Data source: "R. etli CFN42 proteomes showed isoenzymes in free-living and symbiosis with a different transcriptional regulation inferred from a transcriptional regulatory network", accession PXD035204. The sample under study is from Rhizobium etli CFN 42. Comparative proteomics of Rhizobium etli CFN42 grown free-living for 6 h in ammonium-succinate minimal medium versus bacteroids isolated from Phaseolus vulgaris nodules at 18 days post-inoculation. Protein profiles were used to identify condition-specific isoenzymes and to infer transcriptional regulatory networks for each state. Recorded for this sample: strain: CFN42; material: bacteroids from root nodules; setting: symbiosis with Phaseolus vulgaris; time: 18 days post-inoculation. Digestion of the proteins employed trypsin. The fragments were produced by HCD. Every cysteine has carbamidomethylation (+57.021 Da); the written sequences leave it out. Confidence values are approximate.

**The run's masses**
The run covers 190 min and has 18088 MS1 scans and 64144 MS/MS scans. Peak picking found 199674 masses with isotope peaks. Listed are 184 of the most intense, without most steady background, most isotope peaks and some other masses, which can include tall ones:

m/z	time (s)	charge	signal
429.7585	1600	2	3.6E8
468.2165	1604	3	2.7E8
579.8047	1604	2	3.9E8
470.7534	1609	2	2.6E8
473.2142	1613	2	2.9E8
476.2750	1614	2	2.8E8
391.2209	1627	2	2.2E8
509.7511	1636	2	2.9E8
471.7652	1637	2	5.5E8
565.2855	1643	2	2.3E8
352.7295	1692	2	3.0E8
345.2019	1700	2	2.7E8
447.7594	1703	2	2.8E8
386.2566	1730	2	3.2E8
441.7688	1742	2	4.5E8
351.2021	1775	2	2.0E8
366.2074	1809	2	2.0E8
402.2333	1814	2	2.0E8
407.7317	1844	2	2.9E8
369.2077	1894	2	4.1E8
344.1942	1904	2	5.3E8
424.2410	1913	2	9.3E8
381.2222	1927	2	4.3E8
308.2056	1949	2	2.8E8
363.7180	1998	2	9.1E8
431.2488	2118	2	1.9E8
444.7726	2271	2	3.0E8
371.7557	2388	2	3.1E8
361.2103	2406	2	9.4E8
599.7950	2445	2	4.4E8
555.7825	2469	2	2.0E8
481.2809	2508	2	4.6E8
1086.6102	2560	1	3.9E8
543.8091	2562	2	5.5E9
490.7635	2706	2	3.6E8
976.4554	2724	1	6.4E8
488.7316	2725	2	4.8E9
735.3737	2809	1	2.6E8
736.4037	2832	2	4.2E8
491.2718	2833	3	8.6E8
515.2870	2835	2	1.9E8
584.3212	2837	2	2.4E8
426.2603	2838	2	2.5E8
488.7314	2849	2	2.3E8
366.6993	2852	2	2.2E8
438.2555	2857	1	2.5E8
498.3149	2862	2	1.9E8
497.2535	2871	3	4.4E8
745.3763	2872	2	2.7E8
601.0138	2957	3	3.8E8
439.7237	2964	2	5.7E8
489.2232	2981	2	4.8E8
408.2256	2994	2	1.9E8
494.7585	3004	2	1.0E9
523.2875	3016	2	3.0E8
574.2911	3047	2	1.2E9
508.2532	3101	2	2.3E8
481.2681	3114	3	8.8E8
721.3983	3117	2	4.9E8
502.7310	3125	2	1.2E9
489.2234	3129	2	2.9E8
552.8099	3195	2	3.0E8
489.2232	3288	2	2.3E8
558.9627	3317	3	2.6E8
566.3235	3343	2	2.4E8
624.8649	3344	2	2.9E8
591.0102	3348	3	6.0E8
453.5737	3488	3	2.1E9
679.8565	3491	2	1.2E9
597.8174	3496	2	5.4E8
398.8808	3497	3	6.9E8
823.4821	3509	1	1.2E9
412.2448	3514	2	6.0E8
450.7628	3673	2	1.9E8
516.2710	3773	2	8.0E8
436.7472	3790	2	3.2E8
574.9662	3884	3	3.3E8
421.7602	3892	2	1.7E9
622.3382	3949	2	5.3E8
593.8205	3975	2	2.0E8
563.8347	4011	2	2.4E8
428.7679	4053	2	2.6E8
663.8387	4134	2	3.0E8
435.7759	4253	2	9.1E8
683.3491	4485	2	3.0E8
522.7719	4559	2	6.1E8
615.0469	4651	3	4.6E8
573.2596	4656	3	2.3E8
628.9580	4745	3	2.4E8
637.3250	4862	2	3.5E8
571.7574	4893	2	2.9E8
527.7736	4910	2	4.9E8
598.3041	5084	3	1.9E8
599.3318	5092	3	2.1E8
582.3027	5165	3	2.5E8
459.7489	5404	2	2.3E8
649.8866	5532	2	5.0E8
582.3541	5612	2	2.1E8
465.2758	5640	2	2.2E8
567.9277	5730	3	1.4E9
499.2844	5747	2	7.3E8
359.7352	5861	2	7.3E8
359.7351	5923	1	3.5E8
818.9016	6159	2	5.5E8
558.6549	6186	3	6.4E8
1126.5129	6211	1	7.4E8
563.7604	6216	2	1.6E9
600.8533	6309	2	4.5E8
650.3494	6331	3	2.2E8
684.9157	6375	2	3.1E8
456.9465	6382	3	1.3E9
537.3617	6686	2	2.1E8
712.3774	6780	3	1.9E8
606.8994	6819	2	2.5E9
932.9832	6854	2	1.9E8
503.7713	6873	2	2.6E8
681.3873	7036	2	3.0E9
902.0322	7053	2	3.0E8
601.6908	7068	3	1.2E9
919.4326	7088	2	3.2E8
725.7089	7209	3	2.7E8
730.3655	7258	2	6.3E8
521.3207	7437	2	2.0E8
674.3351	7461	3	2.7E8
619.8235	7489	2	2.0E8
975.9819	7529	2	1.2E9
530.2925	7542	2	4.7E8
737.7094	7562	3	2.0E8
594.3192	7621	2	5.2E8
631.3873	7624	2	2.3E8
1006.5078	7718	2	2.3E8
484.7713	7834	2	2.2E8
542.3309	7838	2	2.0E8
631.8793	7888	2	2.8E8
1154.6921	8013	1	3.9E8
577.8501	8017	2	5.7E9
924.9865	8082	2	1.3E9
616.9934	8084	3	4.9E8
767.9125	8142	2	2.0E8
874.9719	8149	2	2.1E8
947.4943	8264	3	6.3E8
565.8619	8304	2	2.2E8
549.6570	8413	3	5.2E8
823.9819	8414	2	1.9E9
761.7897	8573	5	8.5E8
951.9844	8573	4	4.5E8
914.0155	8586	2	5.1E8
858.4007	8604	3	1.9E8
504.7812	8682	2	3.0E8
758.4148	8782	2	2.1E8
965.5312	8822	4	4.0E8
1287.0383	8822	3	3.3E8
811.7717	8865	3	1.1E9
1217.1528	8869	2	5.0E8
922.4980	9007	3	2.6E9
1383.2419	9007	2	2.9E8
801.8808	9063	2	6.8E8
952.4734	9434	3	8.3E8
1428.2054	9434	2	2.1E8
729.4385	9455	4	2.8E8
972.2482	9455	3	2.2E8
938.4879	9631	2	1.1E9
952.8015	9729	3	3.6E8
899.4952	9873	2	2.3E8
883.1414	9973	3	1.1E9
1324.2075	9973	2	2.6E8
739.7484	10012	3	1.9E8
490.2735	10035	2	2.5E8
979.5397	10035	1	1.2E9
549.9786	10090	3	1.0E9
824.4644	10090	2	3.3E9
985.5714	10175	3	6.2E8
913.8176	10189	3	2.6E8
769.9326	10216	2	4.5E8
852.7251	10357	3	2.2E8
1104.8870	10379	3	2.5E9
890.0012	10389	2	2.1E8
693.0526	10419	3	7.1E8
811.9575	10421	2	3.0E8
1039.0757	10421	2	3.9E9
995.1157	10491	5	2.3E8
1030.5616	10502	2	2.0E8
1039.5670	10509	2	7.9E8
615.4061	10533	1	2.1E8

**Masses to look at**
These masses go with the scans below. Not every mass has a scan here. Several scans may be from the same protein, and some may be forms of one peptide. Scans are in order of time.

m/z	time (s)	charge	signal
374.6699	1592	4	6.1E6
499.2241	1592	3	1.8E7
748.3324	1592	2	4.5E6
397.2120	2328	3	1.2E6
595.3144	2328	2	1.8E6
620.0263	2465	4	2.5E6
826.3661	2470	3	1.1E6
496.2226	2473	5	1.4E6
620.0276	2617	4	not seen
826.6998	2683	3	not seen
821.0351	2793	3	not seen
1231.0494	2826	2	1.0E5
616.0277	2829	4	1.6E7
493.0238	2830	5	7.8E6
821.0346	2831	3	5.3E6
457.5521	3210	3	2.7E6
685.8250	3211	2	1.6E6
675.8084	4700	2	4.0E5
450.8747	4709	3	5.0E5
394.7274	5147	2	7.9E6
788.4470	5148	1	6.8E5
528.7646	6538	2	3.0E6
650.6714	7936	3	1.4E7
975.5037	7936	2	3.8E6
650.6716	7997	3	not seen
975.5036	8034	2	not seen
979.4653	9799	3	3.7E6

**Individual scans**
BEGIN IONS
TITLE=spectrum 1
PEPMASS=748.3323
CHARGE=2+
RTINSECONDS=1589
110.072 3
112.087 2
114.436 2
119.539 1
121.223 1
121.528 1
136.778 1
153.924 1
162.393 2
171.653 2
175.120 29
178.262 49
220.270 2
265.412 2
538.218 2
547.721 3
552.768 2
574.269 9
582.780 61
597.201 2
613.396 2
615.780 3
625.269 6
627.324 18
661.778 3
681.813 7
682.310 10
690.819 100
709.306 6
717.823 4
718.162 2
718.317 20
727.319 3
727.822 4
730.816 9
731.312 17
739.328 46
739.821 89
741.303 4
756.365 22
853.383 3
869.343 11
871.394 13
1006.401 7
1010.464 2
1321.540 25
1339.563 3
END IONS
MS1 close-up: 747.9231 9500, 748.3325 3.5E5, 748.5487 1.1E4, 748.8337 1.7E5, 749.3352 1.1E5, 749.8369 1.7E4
Fragment ions: 110.072 imm H, 112.087 imm R-NH3, 175.120 y1, 538.218 b9-H2O++, 574.269 y9-NH3++, 582.780 y9++, 625.269 b5, 627.324 y5, 681.813 y11-H2O++, 682.310 y11-NH3++, 690.819 y11++, 739.328 p-H2O++, 739.821 p-NH3++, 756.365 y6, 853.383 y7-H2O, 869.343 b7, 871.394 y7, 1006.401 b8, 1010.464 y8-NH3, 1321.540 b11
First choice: DSEHRDEHSVER
Assignment confidence: confident
Protein: NAD(+) diphosphatase (RHE_CH00128, Q2KDY3)

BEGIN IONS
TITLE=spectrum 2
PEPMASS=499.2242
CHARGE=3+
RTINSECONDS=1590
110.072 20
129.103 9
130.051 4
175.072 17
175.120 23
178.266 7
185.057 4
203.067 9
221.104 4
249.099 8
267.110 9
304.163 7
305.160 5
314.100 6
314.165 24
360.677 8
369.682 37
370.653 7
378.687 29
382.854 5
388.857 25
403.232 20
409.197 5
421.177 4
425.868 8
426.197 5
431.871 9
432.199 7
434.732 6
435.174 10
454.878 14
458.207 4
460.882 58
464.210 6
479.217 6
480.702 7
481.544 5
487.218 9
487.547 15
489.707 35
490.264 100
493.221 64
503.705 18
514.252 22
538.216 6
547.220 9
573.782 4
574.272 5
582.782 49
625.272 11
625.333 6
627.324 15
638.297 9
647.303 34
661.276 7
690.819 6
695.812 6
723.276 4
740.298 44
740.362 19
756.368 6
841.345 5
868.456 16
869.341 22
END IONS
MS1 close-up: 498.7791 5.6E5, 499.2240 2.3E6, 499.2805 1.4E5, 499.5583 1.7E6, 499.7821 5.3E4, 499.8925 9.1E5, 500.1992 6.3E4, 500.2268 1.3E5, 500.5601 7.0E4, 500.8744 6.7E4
Same neutral mass as scan 1, in a different charge state and at about the same time. Recurring here: that scan's b5, b7, y1, y5, y6, y9++ and y11++.
Fragment ions: 110.072 imm H, 175.072 a2, 175.120 y1, 185.057 b2-H2O, 203.067 b2, 249.099 EH-H2O internal, 267.110 EH internal, 304.163 y2, 305.160 y5-H2O++, 314.100 b3-H2O, 314.165 y5++, 369.682 y6-H2O++, 370.653 b6++, 378.687 y6++, 388.857 y9+++, 403.232 y3, 409.197 HRD internal, 431.871 y10+++, 435.174 b7++, 460.882 y11+++, 490.264 y4, 493.221 p-H2O+++, 503.705 b8++, 514.252 y8++, 538.216 b9-H2O++, 547.220 b9++, 573.782 y9-H2O++, 574.272 y9-NH3++, 582.782 y9++, 625.272 b5, 627.324 y5, 638.297 y10-H2O++, 647.303 y10++, 661.276 b11++, 690.819 y11++, 723.276 b6-NH3, 740.298 b6, 756.368 y6, 841.345 a7, 869.341 b7
First choice: DSEHRDEHSVER
Assignment confidence: confident
Protein: NAD(+) diphosphatase (RHE_CH00128, Q2KDY3)

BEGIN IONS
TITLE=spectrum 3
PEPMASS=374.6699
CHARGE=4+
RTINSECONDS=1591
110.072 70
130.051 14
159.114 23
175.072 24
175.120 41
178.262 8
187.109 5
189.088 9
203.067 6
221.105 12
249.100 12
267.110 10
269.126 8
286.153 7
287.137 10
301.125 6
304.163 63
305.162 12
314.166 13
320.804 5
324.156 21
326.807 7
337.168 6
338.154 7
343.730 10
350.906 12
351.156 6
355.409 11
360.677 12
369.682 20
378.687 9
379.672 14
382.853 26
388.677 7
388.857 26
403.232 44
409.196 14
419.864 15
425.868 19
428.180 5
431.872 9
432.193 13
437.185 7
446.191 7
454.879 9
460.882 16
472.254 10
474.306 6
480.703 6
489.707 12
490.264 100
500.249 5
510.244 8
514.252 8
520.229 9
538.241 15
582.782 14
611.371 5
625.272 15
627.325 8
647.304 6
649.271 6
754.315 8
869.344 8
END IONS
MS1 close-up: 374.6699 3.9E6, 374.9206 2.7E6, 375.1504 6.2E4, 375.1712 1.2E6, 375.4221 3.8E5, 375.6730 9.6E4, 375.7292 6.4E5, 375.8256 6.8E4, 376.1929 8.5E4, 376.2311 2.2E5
The same neutral mass as scan 2, in a different charge state and at about the same time. Shared peaks include that scan's y5++, y6++, y8++, y9++, y9+++, y10++, y10+++ and y11+++.
Fragment ions: 110.072 imm H, 159.114 SV-CO internal, 175.072 a2, 175.120 y1, 187.109 SV internal, 203.067 b2, 249.100 EH-H2O internal, 267.110 EH internal, 286.153 y2-H2O, 287.137 y2-NH3, 304.163 y2, 305.162 y5-H2O++, 314.166 y5++, 324.156 y10++++, 369.682 y6-H2O++, 378.687 y6++, 388.857 y9+++, 403.232 y3, 409.196 HRD internal, 431.872 y10+++, 460.882 y11+++, 472.254 y4-H2O, 490.264 y4, 510.244 SEHR internal, 514.252 y8++, 538.241 EHRD internal, 582.782 y9++, 625.272 b5, 627.325 y5, 647.304 y10++, 869.344 b7
First choice: DSEHRDEHSVER
Assignment confidence: confident
Protein: NAD(+) diphosphatase (RHE_CH00128, Q2KDY3)

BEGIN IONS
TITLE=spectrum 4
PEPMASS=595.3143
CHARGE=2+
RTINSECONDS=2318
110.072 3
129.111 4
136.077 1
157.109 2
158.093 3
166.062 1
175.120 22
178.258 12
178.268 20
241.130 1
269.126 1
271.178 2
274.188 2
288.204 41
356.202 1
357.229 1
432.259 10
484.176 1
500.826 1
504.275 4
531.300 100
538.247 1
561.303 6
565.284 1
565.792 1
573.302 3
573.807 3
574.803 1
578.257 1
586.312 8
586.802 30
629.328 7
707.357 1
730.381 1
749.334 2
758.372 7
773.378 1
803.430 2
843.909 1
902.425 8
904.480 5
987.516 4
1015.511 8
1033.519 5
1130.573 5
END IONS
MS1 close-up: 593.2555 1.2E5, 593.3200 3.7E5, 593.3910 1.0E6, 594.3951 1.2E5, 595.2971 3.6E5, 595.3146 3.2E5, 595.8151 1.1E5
Fragment ions: 157.109 y1-H2O, 158.093 y1-NH3, 175.120 y1, 269.126 b2-NH3, 271.178 y2-NH3, 288.204 y2, 432.259 y4, 561.303 y5, 586.312 p-H2O++, 586.802 p-NH3++, 629.328 b5, 730.381 a6, 758.372 b6, 803.430 y7, 902.425 b8, 904.480 y8, 987.516 a9, 1015.511 b9, 1033.519 y9
First choice: RETLEESGIR
Assignment confidence: confident
Protein: NAD(+) diphosphatase (RHE_CH00128, Q2KDY3)

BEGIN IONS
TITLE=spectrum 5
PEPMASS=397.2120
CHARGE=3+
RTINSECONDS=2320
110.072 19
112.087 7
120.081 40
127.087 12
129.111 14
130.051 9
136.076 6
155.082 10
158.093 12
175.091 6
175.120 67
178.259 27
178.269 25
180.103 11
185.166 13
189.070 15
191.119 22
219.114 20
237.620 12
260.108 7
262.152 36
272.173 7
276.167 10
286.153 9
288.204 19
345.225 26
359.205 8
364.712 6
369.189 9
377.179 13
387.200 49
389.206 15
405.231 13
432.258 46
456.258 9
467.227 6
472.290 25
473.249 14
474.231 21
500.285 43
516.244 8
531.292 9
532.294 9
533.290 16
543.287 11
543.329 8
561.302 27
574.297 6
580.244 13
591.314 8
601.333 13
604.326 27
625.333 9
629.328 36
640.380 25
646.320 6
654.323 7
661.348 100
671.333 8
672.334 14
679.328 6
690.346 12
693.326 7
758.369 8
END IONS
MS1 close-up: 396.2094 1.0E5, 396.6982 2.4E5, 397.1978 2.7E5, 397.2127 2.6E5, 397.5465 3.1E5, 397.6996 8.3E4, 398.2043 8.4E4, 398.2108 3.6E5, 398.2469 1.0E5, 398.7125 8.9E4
The same neutral mass as scan 4, in a different charge state and at about the same time. Recurring here: that scan's b5, b6, y1, y2, y4 and y5.
Fragment ions: 112.087 imm R-NH3, 158.093 y1-NH3, 175.120 y1, 286.153 b2, 288.204 y2, 345.225 y3, 359.205 a3, 369.189 b3-H2O, 387.200 b3, 432.258 y4, 472.290 a4, 500.285 b4, 543.287 y5-H2O, 561.302 y5, 601.333 a5, 629.328 b5, 672.334 y6-H2O, 690.346 y6, 758.369 b6
First choice: RETLEESGIR
Assignment confidence: confident
Protein: NAD(+) diphosphatase (RHE_CH00128, Q2KDY3)

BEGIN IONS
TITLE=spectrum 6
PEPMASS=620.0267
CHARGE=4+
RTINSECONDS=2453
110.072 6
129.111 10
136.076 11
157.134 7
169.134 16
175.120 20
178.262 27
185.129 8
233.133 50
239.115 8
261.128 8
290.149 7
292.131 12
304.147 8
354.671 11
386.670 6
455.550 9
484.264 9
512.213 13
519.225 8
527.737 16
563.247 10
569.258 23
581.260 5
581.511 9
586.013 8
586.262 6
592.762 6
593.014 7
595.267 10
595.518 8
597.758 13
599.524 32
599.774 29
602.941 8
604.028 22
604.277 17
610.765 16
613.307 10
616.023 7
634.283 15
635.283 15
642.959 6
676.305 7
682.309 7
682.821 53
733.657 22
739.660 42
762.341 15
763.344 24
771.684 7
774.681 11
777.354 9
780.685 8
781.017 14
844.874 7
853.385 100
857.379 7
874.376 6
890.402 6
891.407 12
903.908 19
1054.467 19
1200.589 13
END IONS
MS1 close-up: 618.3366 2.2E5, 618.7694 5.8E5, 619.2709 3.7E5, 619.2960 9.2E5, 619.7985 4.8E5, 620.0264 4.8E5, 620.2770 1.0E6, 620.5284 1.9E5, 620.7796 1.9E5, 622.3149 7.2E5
Fragment ions: 110.072 imm H, 175.120 y1, 233.133 a2, 239.115 TH internal, 261.128 b2, 386.670 b7++, 455.550 y11+++, 484.264 y4, 569.258 y14+++, 597.758 b11-H2O++, 602.941 y15+++, 604.028 p-CH4SO++++, 604.277 p-CH4SO++++ isotope, 613.307 y5, 676.305 b12-NH3++, 682.309 y17+++, 682.821 y11++, 739.660 y19+++, 777.354 y20+++, 844.874 y14-NH3++, 853.385 y14++, 857.379 y7, 903.908 y15++
First choice: M[Oxidation]LGDTHTPEDVRHDEDETAHR
Assignment confidence: confident
Protein: Hypothetical conserved protein (RHE_CH00257, Q2KDK6)
Likely co-fragmented peptide: IAYQQADASDR, charge 2, m/z 619.30; its peaks: 185.129 b2, 290.149 y2, 563.247 y5, 634.283 y6, 762.341 y7, 890.402 y8

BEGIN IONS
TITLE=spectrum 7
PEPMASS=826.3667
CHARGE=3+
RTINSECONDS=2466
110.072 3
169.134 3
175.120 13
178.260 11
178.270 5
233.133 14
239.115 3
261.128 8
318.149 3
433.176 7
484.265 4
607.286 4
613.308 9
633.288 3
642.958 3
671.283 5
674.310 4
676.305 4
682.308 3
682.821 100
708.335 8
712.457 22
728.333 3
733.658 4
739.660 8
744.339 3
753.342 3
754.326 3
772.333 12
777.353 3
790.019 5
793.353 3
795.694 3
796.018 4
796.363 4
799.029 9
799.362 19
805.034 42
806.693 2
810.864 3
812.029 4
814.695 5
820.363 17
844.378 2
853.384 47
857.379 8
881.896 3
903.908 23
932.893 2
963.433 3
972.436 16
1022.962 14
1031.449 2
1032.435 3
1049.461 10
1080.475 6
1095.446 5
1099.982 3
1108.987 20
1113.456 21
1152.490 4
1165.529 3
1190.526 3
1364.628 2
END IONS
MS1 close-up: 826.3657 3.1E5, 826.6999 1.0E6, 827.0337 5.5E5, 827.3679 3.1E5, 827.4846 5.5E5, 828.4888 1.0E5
Same neutral mass as scan 6, in a different charge state and at about the same time. Shared peaks include that scan's y4, y5, y7, y11++, y14++, y15++, y19+++ and y20+++.
Fragment ions: 110.072 imm H, 175.120 y1, 233.133 a2, 239.115 TH internal, 261.128 b2, 318.149 b3, 433.176 b4, 484.265 y4, 607.286 b6-CH4SO, 613.308 y5, 633.288 y10++, 671.283 b6, 674.310 y11-NH3++, 676.305 b12-NH3++, 682.821 y11++, 708.335 b7-CH4SO, 728.333 y6, 739.660 y19+++, 744.339 b13-H2O++, 753.342 b13++, 754.326 b7-H2O, 772.333 b7, 777.353 y20+++, 805.034 p-CH4SO+++, 810.864 b14++, 820.363 p-H2O+++, 844.378 y14-H2O++, 853.384 y14++, 857.379 y7, 903.908 y15++, 932.893 b16++, 963.433 y16-H2O++, 972.436 y16++, 1022.962 y17++, 1049.461 b10-CH4SO, 1080.475 y18++, 1095.446 b10-H2O, 1099.982 y19-H2O++, 1108.987 y19++, 1113.456 b10, 1165.529 y20++, 1364.628 y11
First choice: M[Oxidation]LGDTHTPEDVRHDEDETAHR
Assignment confidence: confident
Protein: Hypothetical conserved protein (RHE_CH00257, Q2KDK6)

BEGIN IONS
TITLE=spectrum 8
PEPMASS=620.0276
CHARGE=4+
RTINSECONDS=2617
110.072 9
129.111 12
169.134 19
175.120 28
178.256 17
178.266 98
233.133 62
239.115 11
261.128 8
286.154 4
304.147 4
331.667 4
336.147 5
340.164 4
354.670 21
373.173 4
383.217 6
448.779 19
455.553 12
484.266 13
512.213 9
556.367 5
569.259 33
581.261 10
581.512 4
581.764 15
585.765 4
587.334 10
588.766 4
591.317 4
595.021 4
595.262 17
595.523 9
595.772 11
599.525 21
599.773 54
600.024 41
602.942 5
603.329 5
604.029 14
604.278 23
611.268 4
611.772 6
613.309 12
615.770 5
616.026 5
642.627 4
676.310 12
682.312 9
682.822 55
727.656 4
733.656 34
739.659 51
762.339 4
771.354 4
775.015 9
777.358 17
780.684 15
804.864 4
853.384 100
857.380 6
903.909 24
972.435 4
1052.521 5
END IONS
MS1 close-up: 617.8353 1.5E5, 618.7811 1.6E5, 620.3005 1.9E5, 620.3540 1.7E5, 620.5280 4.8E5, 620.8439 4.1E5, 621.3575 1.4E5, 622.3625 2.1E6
Same neutral mass as scan 7, in a different charge state, but 3 min later. Recurring here: that scan's y5, y7, y11++, y14++, y15++, y16++, y19+++ and y20+++.
Fragment ions: 110.072 imm H, 175.120 y1, 233.133 a2, 239.115 TH internal, 261.128 b2, 336.147 b6++, 340.164 THT internal, 383.217 y3, 455.553 y11+++, 484.266 y4, 569.259 y14+++, 602.942 y15+++, 604.029 p-CH4SO++++, 604.278 p-CH4SO++++ isotope, 613.309 y5, 615.770 p-NH3++++, 616.026 p-NH3++++ isotope, 676.310 b12-NH3++, 682.312 y17+++, 682.822 y11++, 739.659 y19+++, 777.358 y20+++, 804.864 y13++, 853.384 y14++, 857.380 y7, 903.909 y15++, 972.435 y16++
First choice: M[Oxidation]LGDTHTPEDVRHDEDETAHR
Assignment confidence: confident
Protein: Hypothetical conserved protein (RHE_CH00257, Q2KDK6)

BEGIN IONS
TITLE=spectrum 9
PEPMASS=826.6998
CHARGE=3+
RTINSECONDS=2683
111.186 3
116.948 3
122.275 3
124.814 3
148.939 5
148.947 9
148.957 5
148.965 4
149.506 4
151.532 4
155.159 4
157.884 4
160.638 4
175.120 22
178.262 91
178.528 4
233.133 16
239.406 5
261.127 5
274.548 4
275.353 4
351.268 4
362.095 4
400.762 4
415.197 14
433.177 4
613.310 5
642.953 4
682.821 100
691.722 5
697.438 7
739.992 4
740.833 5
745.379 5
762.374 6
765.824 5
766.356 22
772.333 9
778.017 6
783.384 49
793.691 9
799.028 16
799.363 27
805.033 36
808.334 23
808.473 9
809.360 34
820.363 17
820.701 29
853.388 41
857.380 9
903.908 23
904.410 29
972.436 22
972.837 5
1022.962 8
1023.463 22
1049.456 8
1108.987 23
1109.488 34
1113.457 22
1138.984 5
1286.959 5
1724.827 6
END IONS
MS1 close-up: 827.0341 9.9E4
Fragment ions: 175.120 y1, 233.133 a2, 261.127 b2, 433.177 b4, 613.310 y5, 682.821 y11++, 772.333 b7, 805.033 p-CH4SO+++, 820.363 p-H2O+++, 820.701 p-H2O+++ isotope, 853.388 y14++, 857.380 y7, 903.908 y15++, 904.410 y15++ isotope, 972.436 y16++, 1022.962 y17++, 1023.463 y17++ isotope, 1049.456 b10-CH4SO, 1108.987 y19++, 1109.488 y19++ isotope, 1113.457 b10
First choice: M[Oxidation]LGDTHTPEDVRHDEDETAHR via the M+1 peak
Assignment confidence: fairly confident
Protein: Hypothetical conserved protein (RHE_CH00257, Q2KDK6)

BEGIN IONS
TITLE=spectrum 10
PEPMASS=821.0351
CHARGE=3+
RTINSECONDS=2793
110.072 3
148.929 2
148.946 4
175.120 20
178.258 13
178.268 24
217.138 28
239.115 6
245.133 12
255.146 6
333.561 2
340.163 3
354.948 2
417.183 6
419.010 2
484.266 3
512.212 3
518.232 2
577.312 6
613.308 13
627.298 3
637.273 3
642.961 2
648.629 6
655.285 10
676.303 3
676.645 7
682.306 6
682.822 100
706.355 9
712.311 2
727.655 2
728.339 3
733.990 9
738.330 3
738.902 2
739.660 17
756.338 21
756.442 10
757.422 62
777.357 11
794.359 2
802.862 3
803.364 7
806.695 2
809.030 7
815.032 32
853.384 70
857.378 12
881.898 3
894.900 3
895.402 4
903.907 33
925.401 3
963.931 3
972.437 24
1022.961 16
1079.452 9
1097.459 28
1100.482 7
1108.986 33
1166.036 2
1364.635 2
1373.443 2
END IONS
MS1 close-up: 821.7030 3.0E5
Against scan 6, this peptide measures about 15.99 Da lighter. Shared peaks include that scan's y1, y4, y5, y7, y11++, y15++, y19+++ and y20+++. Moved by the same mass: scan 6's b2 to 245.133.
Fragment ions: 110.072 imm H, 175.120 y1, 217.138 a2, 239.115 TH internal, 245.133 b2, 340.163 THT internal, 417.183 b4, 484.266 y4, 518.232 b5, 613.308 y5, 627.298 a6, 637.273 b6-H2O, 655.285 b6, 682.822 y11++, 728.339 y6, 738.330 b7-H2O, 739.660 y19+++, 756.338 b7, 777.357 y20+++, 802.862 b14++, 815.032 p-H2O+++, 853.384 b8, 857.378 y7, 894.900 y15-H2O++, 895.402 y15-NH3++, 903.907 y15++, 963.931 y16-NH3++, 972.437 y16++, 1022.961 y17++, 1079.452 b10-H2O, 1097.459 b10, 1100.482 y19-NH3++, 1108.986 y19++, 1364.635 y11
First choice: MLGDTHTPEDVRHDEDETAHR
Assignment confidence: confident
Protein: Hypothetical conserved protein (RHE_CH00257, Q2KDK6)

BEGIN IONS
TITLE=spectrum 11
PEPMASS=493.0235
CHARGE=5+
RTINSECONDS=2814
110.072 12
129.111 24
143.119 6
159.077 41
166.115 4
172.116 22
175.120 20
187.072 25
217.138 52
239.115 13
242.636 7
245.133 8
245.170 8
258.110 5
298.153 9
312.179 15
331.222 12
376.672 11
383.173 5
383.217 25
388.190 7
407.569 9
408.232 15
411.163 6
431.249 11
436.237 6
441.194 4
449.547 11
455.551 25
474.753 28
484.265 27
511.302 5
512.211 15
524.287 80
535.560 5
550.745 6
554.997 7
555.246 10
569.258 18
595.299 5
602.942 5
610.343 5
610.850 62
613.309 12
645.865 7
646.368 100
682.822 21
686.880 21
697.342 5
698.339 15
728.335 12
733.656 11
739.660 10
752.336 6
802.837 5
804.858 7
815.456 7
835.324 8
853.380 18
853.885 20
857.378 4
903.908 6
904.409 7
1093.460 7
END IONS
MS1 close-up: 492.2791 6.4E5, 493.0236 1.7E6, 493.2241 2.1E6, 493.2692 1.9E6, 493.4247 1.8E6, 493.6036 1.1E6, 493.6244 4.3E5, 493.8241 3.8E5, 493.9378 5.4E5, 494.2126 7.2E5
The same neutral mass as scan 10, at another charge and at about the same time. Recurring here: scan 10's y1, y4, y5, y6, y7, y11++, y15++ and y19+++.
Fragment ions: 110.072 imm H, 175.120 y1, 217.138 a2, 242.636 y4++, 245.133 b2, 298.153 y5-H2O++, 312.179 y2, 383.217 y3, 411.163 GDTH internal, 455.551 y11+++, 484.265 y4, 569.258 y14+++, 595.299 y5-H2O, 602.942 y15+++, 613.309 y5, 682.822 y11++, 728.335 y6, 739.660 y19+++, 804.858 y13++, 857.378 y7, 903.908 y15++, 904.409 y15++ isotope
First choice: MLGDTHTPEDVRHDEDETAHR
Assignment confidence: confident
Protein: Hypothetical conserved protein (RHE_CH00257, Q2KDK6)

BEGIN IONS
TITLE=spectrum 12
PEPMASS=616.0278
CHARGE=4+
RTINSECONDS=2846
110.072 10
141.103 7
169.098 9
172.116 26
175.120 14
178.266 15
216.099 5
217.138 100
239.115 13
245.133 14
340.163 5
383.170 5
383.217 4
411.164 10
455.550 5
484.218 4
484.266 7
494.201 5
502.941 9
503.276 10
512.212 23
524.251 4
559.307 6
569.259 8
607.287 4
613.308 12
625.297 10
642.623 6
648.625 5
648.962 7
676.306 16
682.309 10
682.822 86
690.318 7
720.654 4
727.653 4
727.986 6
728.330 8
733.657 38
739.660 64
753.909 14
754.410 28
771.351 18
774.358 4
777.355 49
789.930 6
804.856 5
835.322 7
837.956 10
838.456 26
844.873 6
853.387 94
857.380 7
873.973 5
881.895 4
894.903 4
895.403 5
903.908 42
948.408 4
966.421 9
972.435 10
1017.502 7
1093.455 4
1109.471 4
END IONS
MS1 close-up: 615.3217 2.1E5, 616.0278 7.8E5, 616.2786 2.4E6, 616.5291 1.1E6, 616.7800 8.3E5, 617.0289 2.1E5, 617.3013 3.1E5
The same neutral mass as scan 11, in a different charge state. The peaks in common include that scan's y6, y7, y11++, y11+++, y13++, y14+++, y15++ and y19+++.
Fragment ions: 110.072 imm H, 175.120 y1, 217.138 a2, 239.115 TH internal, 245.133 b2, 340.163 THT internal, 383.217 y3, 411.164 GDTH internal, 455.550 y11+++, 484.266 y4, 569.259 y14+++, 613.308 y5, 648.625 y16+++, 648.962 y16+++ isotope, 682.309 y17+++, 682.822 y11++, 720.654 y18+++, 728.330 y6, 739.660 y19+++, 777.355 y20+++, 804.856 y13++, 844.873 y14-NH3++, 853.387 b8, 857.380 y7, 894.903 y15-H2O++, 895.403 y15-NH3++, 903.908 y15++, 972.435 y16++, 1109.471 y9
First choice: MLGDTHTPEDVRHDEDETAHR
Assignment confidence: confident
Protein: Hypothetical conserved protein (RHE_CH00257, Q2KDK6)

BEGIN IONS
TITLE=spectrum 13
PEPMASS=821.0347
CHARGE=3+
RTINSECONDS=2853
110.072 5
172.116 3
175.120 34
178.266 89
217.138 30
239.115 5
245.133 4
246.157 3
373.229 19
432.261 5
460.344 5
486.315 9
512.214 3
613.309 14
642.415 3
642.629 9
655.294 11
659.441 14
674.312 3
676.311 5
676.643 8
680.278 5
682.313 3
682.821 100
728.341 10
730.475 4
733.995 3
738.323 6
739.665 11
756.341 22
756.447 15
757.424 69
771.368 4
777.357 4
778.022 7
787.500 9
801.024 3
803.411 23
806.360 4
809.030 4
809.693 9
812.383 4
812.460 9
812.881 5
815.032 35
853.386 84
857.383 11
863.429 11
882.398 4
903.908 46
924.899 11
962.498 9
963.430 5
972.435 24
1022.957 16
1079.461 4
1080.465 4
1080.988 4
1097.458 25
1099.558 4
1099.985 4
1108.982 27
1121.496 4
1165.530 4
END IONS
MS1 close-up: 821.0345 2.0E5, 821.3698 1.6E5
Same neutral mass as scan 12, in a different charge state and at about the same time. The peaks in common include scan 12's y5, y6, y7, y11++, y15++, y16++, y19+++ and y20+++.
Fragment ions: 110.072 imm H, 175.120 y1, 217.138 a2, 239.115 TH internal, 245.133 b2, 613.309 y5, 655.294 b6, 674.312 y11-NH3++, 682.821 y11++, 728.341 y6, 738.323 b7-H2O, 739.665 y19+++, 756.341 b7, 777.357 y20+++, 815.032 p-H2O+++, 853.386 b8, 857.383 y7, 903.908 y15++, 924.899 b16++, 963.430 y16-H2O++, 972.435 y16++, 1022.957 y17++, 1079.461 b10-H2O, 1080.465 y18++, 1097.458 b10, 1099.985 y19-H2O++, 1108.982 y19++, 1165.530 y20++
First choice: MLGDTHTPEDVRHDEDETAHR
Assignment confidence: confident
Protein: Hypothetical conserved protein (RHE_CH00257, Q2KDK6)

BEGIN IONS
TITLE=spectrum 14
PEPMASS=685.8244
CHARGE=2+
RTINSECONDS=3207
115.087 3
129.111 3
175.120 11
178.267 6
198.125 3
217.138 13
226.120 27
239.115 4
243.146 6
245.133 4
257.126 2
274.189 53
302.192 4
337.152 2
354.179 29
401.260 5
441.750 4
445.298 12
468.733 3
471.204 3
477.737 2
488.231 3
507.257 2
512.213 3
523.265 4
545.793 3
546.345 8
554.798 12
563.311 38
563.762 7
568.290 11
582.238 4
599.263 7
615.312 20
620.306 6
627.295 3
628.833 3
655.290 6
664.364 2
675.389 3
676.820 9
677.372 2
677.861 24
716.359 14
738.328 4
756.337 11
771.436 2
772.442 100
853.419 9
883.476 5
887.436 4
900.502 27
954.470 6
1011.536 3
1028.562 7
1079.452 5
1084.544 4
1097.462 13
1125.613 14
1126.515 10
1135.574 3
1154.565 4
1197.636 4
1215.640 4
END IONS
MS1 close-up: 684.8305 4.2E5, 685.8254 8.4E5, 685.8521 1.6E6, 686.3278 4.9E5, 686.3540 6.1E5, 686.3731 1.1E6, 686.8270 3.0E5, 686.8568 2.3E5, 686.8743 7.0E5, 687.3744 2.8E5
Relative to scan 13, this peptide measures about 1090.45 Da lighter. Recurring here: scan 13's b2, b6, b7, b10 and y1. Shifted by that mass, divided by the ion's charge: that scan's y17++ to 477.737 (y8++ here), y19++ to 563.762 (y10++ here), y20++ to 620.306 (y11++ here).
Fragment ions: 175.120 y1, 217.138 a2, 245.133 b2, 274.189 y2, 468.733 y8-H2O++, 477.737 y8++, 563.762 y10++, 615.312 y5, 620.306 y11++, 627.295 a6, 655.290 b6, 676.820 p-H2O++, 716.359 y6, 738.328 b7-H2O, 756.337 b7, 853.419 y7, 954.470 y8, 1079.452 b10-H2O, 1097.462 b10, 1126.515 y10
First choice: MLGDTHTPEDVR
Assignment confidence: confident
Protein: Hypothetical conserved protein (RHE_CH00257, Q2KDK6)

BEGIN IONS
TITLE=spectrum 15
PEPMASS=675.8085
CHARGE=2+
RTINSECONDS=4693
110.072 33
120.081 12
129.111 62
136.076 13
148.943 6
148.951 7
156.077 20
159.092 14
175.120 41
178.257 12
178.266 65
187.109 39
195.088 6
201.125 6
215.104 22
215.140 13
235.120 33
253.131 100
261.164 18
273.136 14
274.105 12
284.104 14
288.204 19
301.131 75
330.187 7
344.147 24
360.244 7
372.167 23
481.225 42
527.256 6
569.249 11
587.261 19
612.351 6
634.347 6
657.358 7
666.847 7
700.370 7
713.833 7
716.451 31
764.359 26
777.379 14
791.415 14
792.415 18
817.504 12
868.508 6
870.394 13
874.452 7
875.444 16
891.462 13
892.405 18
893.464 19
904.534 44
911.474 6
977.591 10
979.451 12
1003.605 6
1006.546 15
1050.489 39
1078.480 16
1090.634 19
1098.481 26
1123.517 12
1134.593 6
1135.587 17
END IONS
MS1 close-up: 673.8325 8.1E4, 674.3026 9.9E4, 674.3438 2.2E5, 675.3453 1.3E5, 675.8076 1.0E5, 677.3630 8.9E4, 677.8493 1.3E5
Fragment ions: 110.072 imm H, 136.076 imm Y, 156.077 y1, 159.092 imm W, 235.120 y2-H2O, 253.131 y2, 273.136 a2, 301.131 b2, 372.167 b3, 481.225 y4, 569.249 b5-H2O, 587.261 b5, 764.359 y6, 870.394 b7, 979.451 y8, 1050.489 y9, 1098.481 b9
First choice: YHASQPWPMPH
Assignment confidence: confident
Protein: NAD(+) diphosphatase (RHE_CH00128, Q2KDY3)

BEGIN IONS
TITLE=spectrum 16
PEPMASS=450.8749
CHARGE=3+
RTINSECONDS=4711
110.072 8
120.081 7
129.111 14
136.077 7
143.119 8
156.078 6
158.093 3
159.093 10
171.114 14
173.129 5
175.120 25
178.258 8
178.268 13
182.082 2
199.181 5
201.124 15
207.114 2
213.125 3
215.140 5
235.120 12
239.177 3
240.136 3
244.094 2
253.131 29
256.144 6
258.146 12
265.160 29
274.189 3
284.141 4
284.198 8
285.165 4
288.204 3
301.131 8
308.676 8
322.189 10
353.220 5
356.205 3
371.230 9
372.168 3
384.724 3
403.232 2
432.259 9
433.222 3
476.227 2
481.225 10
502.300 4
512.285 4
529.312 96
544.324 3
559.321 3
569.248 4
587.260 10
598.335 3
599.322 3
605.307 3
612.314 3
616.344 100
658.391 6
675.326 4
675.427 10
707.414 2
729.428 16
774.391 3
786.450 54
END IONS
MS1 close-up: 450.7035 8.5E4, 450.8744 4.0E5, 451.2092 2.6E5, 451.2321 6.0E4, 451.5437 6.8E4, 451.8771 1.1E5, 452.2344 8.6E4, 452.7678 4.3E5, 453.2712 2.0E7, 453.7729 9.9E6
Same neutral mass as scan 15, at another charge and at about the same time. Recurring here: scan 15's b2, b3, b5, y1, y2 and y4.
Fragment ions: 110.072 imm H, 136.077 imm Y, 156.078 y1, 159.093 imm W, 235.120 y2-H2O, 253.131 y2, 301.131 b2, 372.168 b3, 481.225 y4, 569.248 b5-H2O, 587.260 b5
First choice: YHASQPWPMPH
Assignment confidence: fairly confident
Protein: NAD(+) diphosphatase (RHE_CH00128, Q2KDY3)

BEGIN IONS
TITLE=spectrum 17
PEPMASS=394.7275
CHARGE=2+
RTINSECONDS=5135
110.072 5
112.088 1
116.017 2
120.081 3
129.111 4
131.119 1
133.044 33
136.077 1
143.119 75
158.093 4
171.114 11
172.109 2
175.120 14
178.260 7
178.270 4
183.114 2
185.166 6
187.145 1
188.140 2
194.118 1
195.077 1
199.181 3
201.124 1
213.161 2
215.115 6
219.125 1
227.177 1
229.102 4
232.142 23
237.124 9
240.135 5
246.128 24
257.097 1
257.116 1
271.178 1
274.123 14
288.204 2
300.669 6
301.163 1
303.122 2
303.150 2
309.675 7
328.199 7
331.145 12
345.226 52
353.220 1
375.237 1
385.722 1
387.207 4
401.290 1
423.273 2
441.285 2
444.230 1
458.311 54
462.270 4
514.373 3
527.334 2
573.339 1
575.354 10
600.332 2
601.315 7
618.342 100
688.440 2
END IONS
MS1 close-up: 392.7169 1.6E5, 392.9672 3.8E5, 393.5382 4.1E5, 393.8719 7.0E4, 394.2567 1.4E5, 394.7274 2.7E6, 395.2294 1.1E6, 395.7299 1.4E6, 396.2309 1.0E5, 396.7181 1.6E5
Fragment ions: 112.088 imm R-NH3, 133.044 imm C(cam), 143.119 a2, 158.093 y1-NH3, 171.114 b2, 175.120 y1, 199.181 LL-CO internal, 215.115 y2-NH3, 227.177 LL internal, 232.142 y2, 246.128 LC-CO internal, 274.123 LC internal, 301.163 y5-NH3++, 303.150 a3, 309.675 y5++, 328.199 y3-NH3, 331.145 b3, 345.226 y3, 385.722 p-H2O++, 387.207 LCL internal, 441.285 y4-NH3, 444.230 b4, 458.311 y4, 601.315 y5-NH3, 618.342 y5
First choice: GLCLLGR
Assignment confidence: confident
Protein: NAD(+) diphosphatase (RHE_CH00128, Q2KDY3)

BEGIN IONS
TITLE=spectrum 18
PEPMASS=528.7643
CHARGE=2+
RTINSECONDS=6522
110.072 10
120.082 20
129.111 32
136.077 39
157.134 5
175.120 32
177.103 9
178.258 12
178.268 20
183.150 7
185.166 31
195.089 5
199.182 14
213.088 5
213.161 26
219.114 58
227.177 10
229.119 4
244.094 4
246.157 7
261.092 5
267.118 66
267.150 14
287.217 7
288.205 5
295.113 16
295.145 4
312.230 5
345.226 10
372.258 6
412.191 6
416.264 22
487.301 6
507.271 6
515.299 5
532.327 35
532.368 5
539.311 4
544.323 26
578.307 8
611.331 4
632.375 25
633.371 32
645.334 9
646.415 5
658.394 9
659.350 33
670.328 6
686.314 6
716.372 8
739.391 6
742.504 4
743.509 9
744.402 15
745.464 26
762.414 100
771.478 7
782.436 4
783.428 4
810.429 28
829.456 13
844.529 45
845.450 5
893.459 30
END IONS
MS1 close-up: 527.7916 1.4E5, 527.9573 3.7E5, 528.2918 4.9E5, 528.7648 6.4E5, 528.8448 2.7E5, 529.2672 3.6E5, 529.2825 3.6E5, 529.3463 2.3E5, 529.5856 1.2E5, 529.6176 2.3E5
Fragment ions: 120.082 imm F, 136.077 imm Y, 175.120 y1, 267.118 a2, 288.205 y2, 295.113 b2, 515.299 y4-NH3, 532.327 y4, 633.371 y5, 744.402 y6-H2O, 762.414 y6, 893.459 y7
First choice: YMETPFLR
Assignment confidence: confident
Protein: Hypothetical conserved protein (RHE_CH00257, Q2KDK6)

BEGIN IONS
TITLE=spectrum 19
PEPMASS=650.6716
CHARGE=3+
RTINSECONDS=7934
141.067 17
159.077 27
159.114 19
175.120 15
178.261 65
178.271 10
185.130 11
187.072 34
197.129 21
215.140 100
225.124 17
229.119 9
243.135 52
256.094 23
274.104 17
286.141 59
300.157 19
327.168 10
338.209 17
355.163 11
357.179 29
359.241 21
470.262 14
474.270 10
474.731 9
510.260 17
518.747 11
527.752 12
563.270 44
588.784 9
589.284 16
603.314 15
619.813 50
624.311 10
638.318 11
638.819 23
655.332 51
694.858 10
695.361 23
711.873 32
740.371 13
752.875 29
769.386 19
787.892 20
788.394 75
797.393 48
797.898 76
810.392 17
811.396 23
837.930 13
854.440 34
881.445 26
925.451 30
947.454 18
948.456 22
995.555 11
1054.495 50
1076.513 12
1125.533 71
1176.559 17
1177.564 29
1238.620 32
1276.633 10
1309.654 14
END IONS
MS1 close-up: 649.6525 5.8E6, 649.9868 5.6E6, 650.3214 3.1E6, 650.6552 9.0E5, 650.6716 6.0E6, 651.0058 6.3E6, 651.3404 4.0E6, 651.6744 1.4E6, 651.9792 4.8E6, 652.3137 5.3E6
Fragment ions: 175.120 y1, 185.130 LA internal, 215.140 a2, 225.124 b2-H2O, 229.119 DL internal, 243.135 b2, 286.141 LGD internal, 300.157 DLA internal, 338.209 b3-H2O, 357.179 GDLA internal, 359.241 y3, 474.270 y4, 510.260 b5-H2O, 518.747 y9-H2O++, 527.752 y9++, 563.270 y10++, 603.314 y5, 619.813 y11++, 655.332 y12++, 711.873 y13++, 740.371 y6, 769.386 y14++, 797.393 y7, 797.898 y15++, 854.440 y16++, 925.451 y8, 1054.495 y9, 1125.533 y10, 1238.620 y11, 1309.654 y12
First choice: ELLGDLALAEQGHEDIAR
Assignment confidence: confident
Protein: Hypothetical conserved protein (RHE_CH00257, Q2KDK6)
Likely co-fragmented peptide: GESVADIVTQHWQTYGR, charge 3, m/z 649.65; its peaks: 187.072 b2, 274.104 b3, 624.311 y5, 810.392 y6, 947.454 y7, 1176.559 y9

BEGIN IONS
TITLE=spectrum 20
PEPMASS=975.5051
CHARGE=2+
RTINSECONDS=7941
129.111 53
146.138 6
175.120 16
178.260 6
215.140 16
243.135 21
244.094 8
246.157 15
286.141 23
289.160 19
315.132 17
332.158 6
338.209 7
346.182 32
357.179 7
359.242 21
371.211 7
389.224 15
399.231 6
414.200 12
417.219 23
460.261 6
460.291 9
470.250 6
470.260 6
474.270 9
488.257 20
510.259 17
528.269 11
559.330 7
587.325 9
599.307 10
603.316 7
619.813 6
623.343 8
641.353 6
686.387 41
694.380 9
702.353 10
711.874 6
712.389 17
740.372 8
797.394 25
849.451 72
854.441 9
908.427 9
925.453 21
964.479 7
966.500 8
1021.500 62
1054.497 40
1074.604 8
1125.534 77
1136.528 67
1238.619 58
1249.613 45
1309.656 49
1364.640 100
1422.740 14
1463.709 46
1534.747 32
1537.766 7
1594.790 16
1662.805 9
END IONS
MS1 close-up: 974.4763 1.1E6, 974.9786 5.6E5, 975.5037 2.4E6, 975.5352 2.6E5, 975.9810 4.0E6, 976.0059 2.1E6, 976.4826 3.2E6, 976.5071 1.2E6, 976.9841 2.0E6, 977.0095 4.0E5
Same neutral mass as scan 19, at another charge and at about the same time. Shared peaks include that scan's y8, y9, y10, y11, y11++, y12, y13++ and y16++.
Fragment ions: 175.120 y1, 215.140 a2, 243.135 b2, 246.157 y2, 286.141 LGD internal, 315.132 EQG internal, 338.209 b3-H2O, 357.179 GDLA internal, 359.242 y3, 474.270 y4, 510.259 b5-H2O, 528.269 b5, 603.316 y5, 619.813 y11++, 623.343 b6-H2O, 641.353 b6, 694.380 b7-H2O, 711.874 y13++, 712.389 b7, 740.372 y6, 797.394 y7, 854.441 y16++, 908.427 y8-NH3, 925.453 y8, 966.500 p-H2O++, 1054.497 y9, 1125.534 y10, 1238.619 y11, 1309.656 y12, 1422.740 y13, 1537.766 y14, 1594.790 y15
First choice: ELLGDLALAEQGHEDIAR
Assignment confidence: confident
Protein: Hypothetical conserved protein (RHE_CH00257, Q2KDK6)

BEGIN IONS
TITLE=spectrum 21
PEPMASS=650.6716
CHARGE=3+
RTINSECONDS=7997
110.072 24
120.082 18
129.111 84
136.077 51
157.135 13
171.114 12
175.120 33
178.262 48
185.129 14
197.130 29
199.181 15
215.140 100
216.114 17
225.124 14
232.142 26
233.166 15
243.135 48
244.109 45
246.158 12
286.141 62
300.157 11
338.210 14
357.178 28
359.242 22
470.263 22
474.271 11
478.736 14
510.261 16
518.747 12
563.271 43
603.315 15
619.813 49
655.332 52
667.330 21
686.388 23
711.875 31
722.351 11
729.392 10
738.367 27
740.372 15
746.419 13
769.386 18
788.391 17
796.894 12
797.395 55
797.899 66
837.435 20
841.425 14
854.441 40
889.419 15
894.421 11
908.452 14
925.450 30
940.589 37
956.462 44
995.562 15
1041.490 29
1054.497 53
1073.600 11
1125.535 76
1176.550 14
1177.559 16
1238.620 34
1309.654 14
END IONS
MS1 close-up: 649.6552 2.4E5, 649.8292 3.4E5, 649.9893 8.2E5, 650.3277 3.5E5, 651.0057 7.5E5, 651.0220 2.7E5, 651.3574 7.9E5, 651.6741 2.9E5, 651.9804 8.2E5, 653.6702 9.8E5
The same precursor as scan 19. The peaks in common include scan 19's y11, y11++, y12, y12++, y13++, y14++, y15++ and y16++.
Fragment ions: 110.072 imm H, 157.135 LA-CO internal, 171.114 LG internal, 175.120 y1, 185.129 LA internal, 215.140 a2, 225.124 b2-H2O, 243.135 b2, 246.158 y2, 286.141 LGD internal, 300.157 DLA internal, 338.210 b3-H2O, 357.178 GDLA internal, 359.242 y3, 474.271 y4, 510.261 b5-H2O, 518.747 y9-H2O++, 563.271 y10++, 603.315 y5, 619.813 y11++, 655.332 y12++, 711.875 y13++, 740.372 y6, 769.386 y14++, 797.395 y7, 797.899 y15++, 854.441 y16++, 925.450 y8, 1054.497 y9, 1125.535 y10, 1238.620 y11, 1309.654 y12
First choice: ELLGDLALAEQGHEDIAR
Assignment confidence: confident
Protein: Hypothetical conserved protein (RHE_CH00257, Q2KDK6)

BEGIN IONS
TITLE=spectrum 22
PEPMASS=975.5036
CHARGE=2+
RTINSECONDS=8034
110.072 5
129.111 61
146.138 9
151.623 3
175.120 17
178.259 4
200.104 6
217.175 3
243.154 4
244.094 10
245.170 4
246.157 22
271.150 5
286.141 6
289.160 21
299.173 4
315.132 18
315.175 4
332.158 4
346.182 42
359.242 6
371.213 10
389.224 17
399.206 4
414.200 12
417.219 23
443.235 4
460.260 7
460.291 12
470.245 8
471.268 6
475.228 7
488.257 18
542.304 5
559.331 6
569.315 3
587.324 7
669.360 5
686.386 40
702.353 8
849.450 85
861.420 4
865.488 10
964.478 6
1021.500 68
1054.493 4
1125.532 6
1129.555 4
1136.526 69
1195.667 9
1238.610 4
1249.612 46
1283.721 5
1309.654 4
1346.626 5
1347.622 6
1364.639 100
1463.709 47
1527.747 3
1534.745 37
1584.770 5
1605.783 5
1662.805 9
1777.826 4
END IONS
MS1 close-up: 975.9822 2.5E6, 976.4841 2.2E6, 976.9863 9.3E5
The same neutral mass as scan 19, at another charge, but 2 min later. Recurring here: that scan's y1, y3, y9, y10, y11 and y12.
Fragment ions: 110.072 imm H, 175.120 y1, 246.157 y2, 359.242 y3, 1054.493 y9, 1125.532 y10, 1238.610 y11, 1309.654 y12
First choice: ELLGDLALAEQGHEDIAR
Assignment confidence: fairly confident
Protein: Hypothetical conserved protein (RHE_CH00257, Q2KDK6)

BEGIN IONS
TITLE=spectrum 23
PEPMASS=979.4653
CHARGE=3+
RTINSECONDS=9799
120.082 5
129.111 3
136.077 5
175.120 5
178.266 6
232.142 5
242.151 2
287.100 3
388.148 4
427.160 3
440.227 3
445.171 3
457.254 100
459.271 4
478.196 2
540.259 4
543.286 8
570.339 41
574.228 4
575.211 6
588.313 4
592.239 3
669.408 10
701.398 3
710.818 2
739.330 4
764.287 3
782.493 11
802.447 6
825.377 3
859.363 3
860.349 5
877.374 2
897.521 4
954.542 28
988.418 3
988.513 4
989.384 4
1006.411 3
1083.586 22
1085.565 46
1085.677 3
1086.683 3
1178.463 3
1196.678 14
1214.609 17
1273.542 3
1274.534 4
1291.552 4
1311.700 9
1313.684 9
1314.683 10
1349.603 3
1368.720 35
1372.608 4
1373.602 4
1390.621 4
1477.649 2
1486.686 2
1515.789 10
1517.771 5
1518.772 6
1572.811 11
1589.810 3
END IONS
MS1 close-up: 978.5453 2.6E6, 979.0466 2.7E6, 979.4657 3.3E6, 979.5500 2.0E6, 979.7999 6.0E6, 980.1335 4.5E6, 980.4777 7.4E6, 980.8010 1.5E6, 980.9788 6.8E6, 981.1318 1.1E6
Fragment ions: 120.082 imm F, 136.077 imm Y, 175.120 y1, 242.151 LAG internal, 459.271 y4, 540.259 b5, 543.286 y10++, 588.313 y5, 701.398 y6, 802.447 y7, 825.377 b8, 988.513 y9, 1085.565 y10, 1214.609 y11, 1313.684 y12, 1314.683 y12 isotope, 1517.771 y14, 1518.772 y14 isotope
First choice: SPHFAPGMYSCLAGFVEPGETIENAVR
Assignment confidence: confident
Protein: NAD(+) diphosphatase (RHE_CH00128, Q2KDY3)

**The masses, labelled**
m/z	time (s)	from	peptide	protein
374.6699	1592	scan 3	DSEHRDEHSVER	NAD(+) diphosphatase (Q2KDY3)
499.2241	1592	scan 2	DSEHRDEHSVER	NAD(+) diphosphatase (Q2KDY3)
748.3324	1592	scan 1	DSEHRDEHSVER	NAD(+) diphosphatase (Q2KDY3)
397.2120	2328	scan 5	RETLEESGIR	NAD(+) diphosphatase (Q2KDY3)
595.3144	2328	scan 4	RETLEESGIR	NAD(+) diphosphatase (Q2KDY3)
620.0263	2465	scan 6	M[Oxidation]LGDTHTPEDVRHDEDETAHR	Hypothetical conserved protein (Q2KDK6)
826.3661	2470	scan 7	M[Oxidation]LGDTHTPEDVRHDEDETAHR	Hypothetical conserved protein (Q2KDK6)
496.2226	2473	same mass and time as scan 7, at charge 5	M[Oxidation]LGDTHTPEDVRHDEDETAHR	Hypothetical conserved protein (Q2KDK6)
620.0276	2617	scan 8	M[Oxidation]LGDTHTPEDVRHDEDETAHR	Hypothetical conserved protein (Q2KDK6)
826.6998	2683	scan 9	M[Oxidation]LGDTHTPEDVRHDEDETAHR via the M+1 peak	Hypothetical conserved protein (Q2KDK6)
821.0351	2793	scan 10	MLGDTHTPEDVRHDEDETAHR	Hypothetical conserved protein (Q2KDK6)
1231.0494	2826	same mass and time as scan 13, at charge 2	MLGDTHTPEDVRHDEDETAHR	Hypothetical conserved protein (Q2KDK6)
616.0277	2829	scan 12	MLGDTHTPEDVRHDEDETAHR	Hypothetical conserved protein (Q2KDK6)
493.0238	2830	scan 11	MLGDTHTPEDVRHDEDETAHR	Hypothetical conserved protein (Q2KDK6)
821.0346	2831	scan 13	MLGDTHTPEDVRHDEDETAHR	Hypothetical conserved protein (Q2KDK6)
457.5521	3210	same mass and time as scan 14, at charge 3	MLGDTHTPEDVR	Hypothetical conserved protein (Q2KDK6)
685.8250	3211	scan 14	MLGDTHTPEDVR	Hypothetical conserved protein (Q2KDK6)
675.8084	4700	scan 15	YHASQPWPMPH	NAD(+) diphosphatase (Q2KDY3)
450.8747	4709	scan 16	YHASQPWPMPH	NAD(+) diphosphatase (Q2KDY3)
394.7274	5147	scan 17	GLCLLGR	NAD(+) diphosphatase (Q2KDY3)
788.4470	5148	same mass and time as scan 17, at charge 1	GLCLLGR	NAD(+) diphosphatase (Q2KDY3)
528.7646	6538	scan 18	YMETPFLR	Hypothetical conserved protein (Q2KDK6)
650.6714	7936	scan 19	ELLGDLALAEQGHEDIAR	Hypothetical conserved protein (Q2KDK6)
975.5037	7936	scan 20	ELLGDLALAEQGHEDIAR	Hypothetical conserved protein (Q2KDK6)
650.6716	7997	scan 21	ELLGDLALAEQGHEDIAR	Hypothetical conserved protein (Q2KDK6)
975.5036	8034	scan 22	ELLGDLALAEQGHEDIAR	Hypothetical conserved protein (Q2KDK6)
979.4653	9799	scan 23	SPHFAPGMYSCLAGFVEPGETIENAVR	NAD(+) diphosphatase (Q2KDY3)

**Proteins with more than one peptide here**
- Scans 1, 2, 3, 4, 5, 15, 16, 17 and 23: 5 peptides of NAD(+) diphosphatase (RHE_CH00128, Q2KDY3). These scans cover residues 29-40, 194-237 and 243-253 of its 319 residues.
- Scans 6, 7, 8, 9, 10, 11, 12, 13, 14, 18, 19, 20, 21 and 22: 4 peptides of Hypothetical conserved protein (RHE_CH00257, Q2KDK6). These scans cover residues 137-175 and 298-305 of its 327 residues.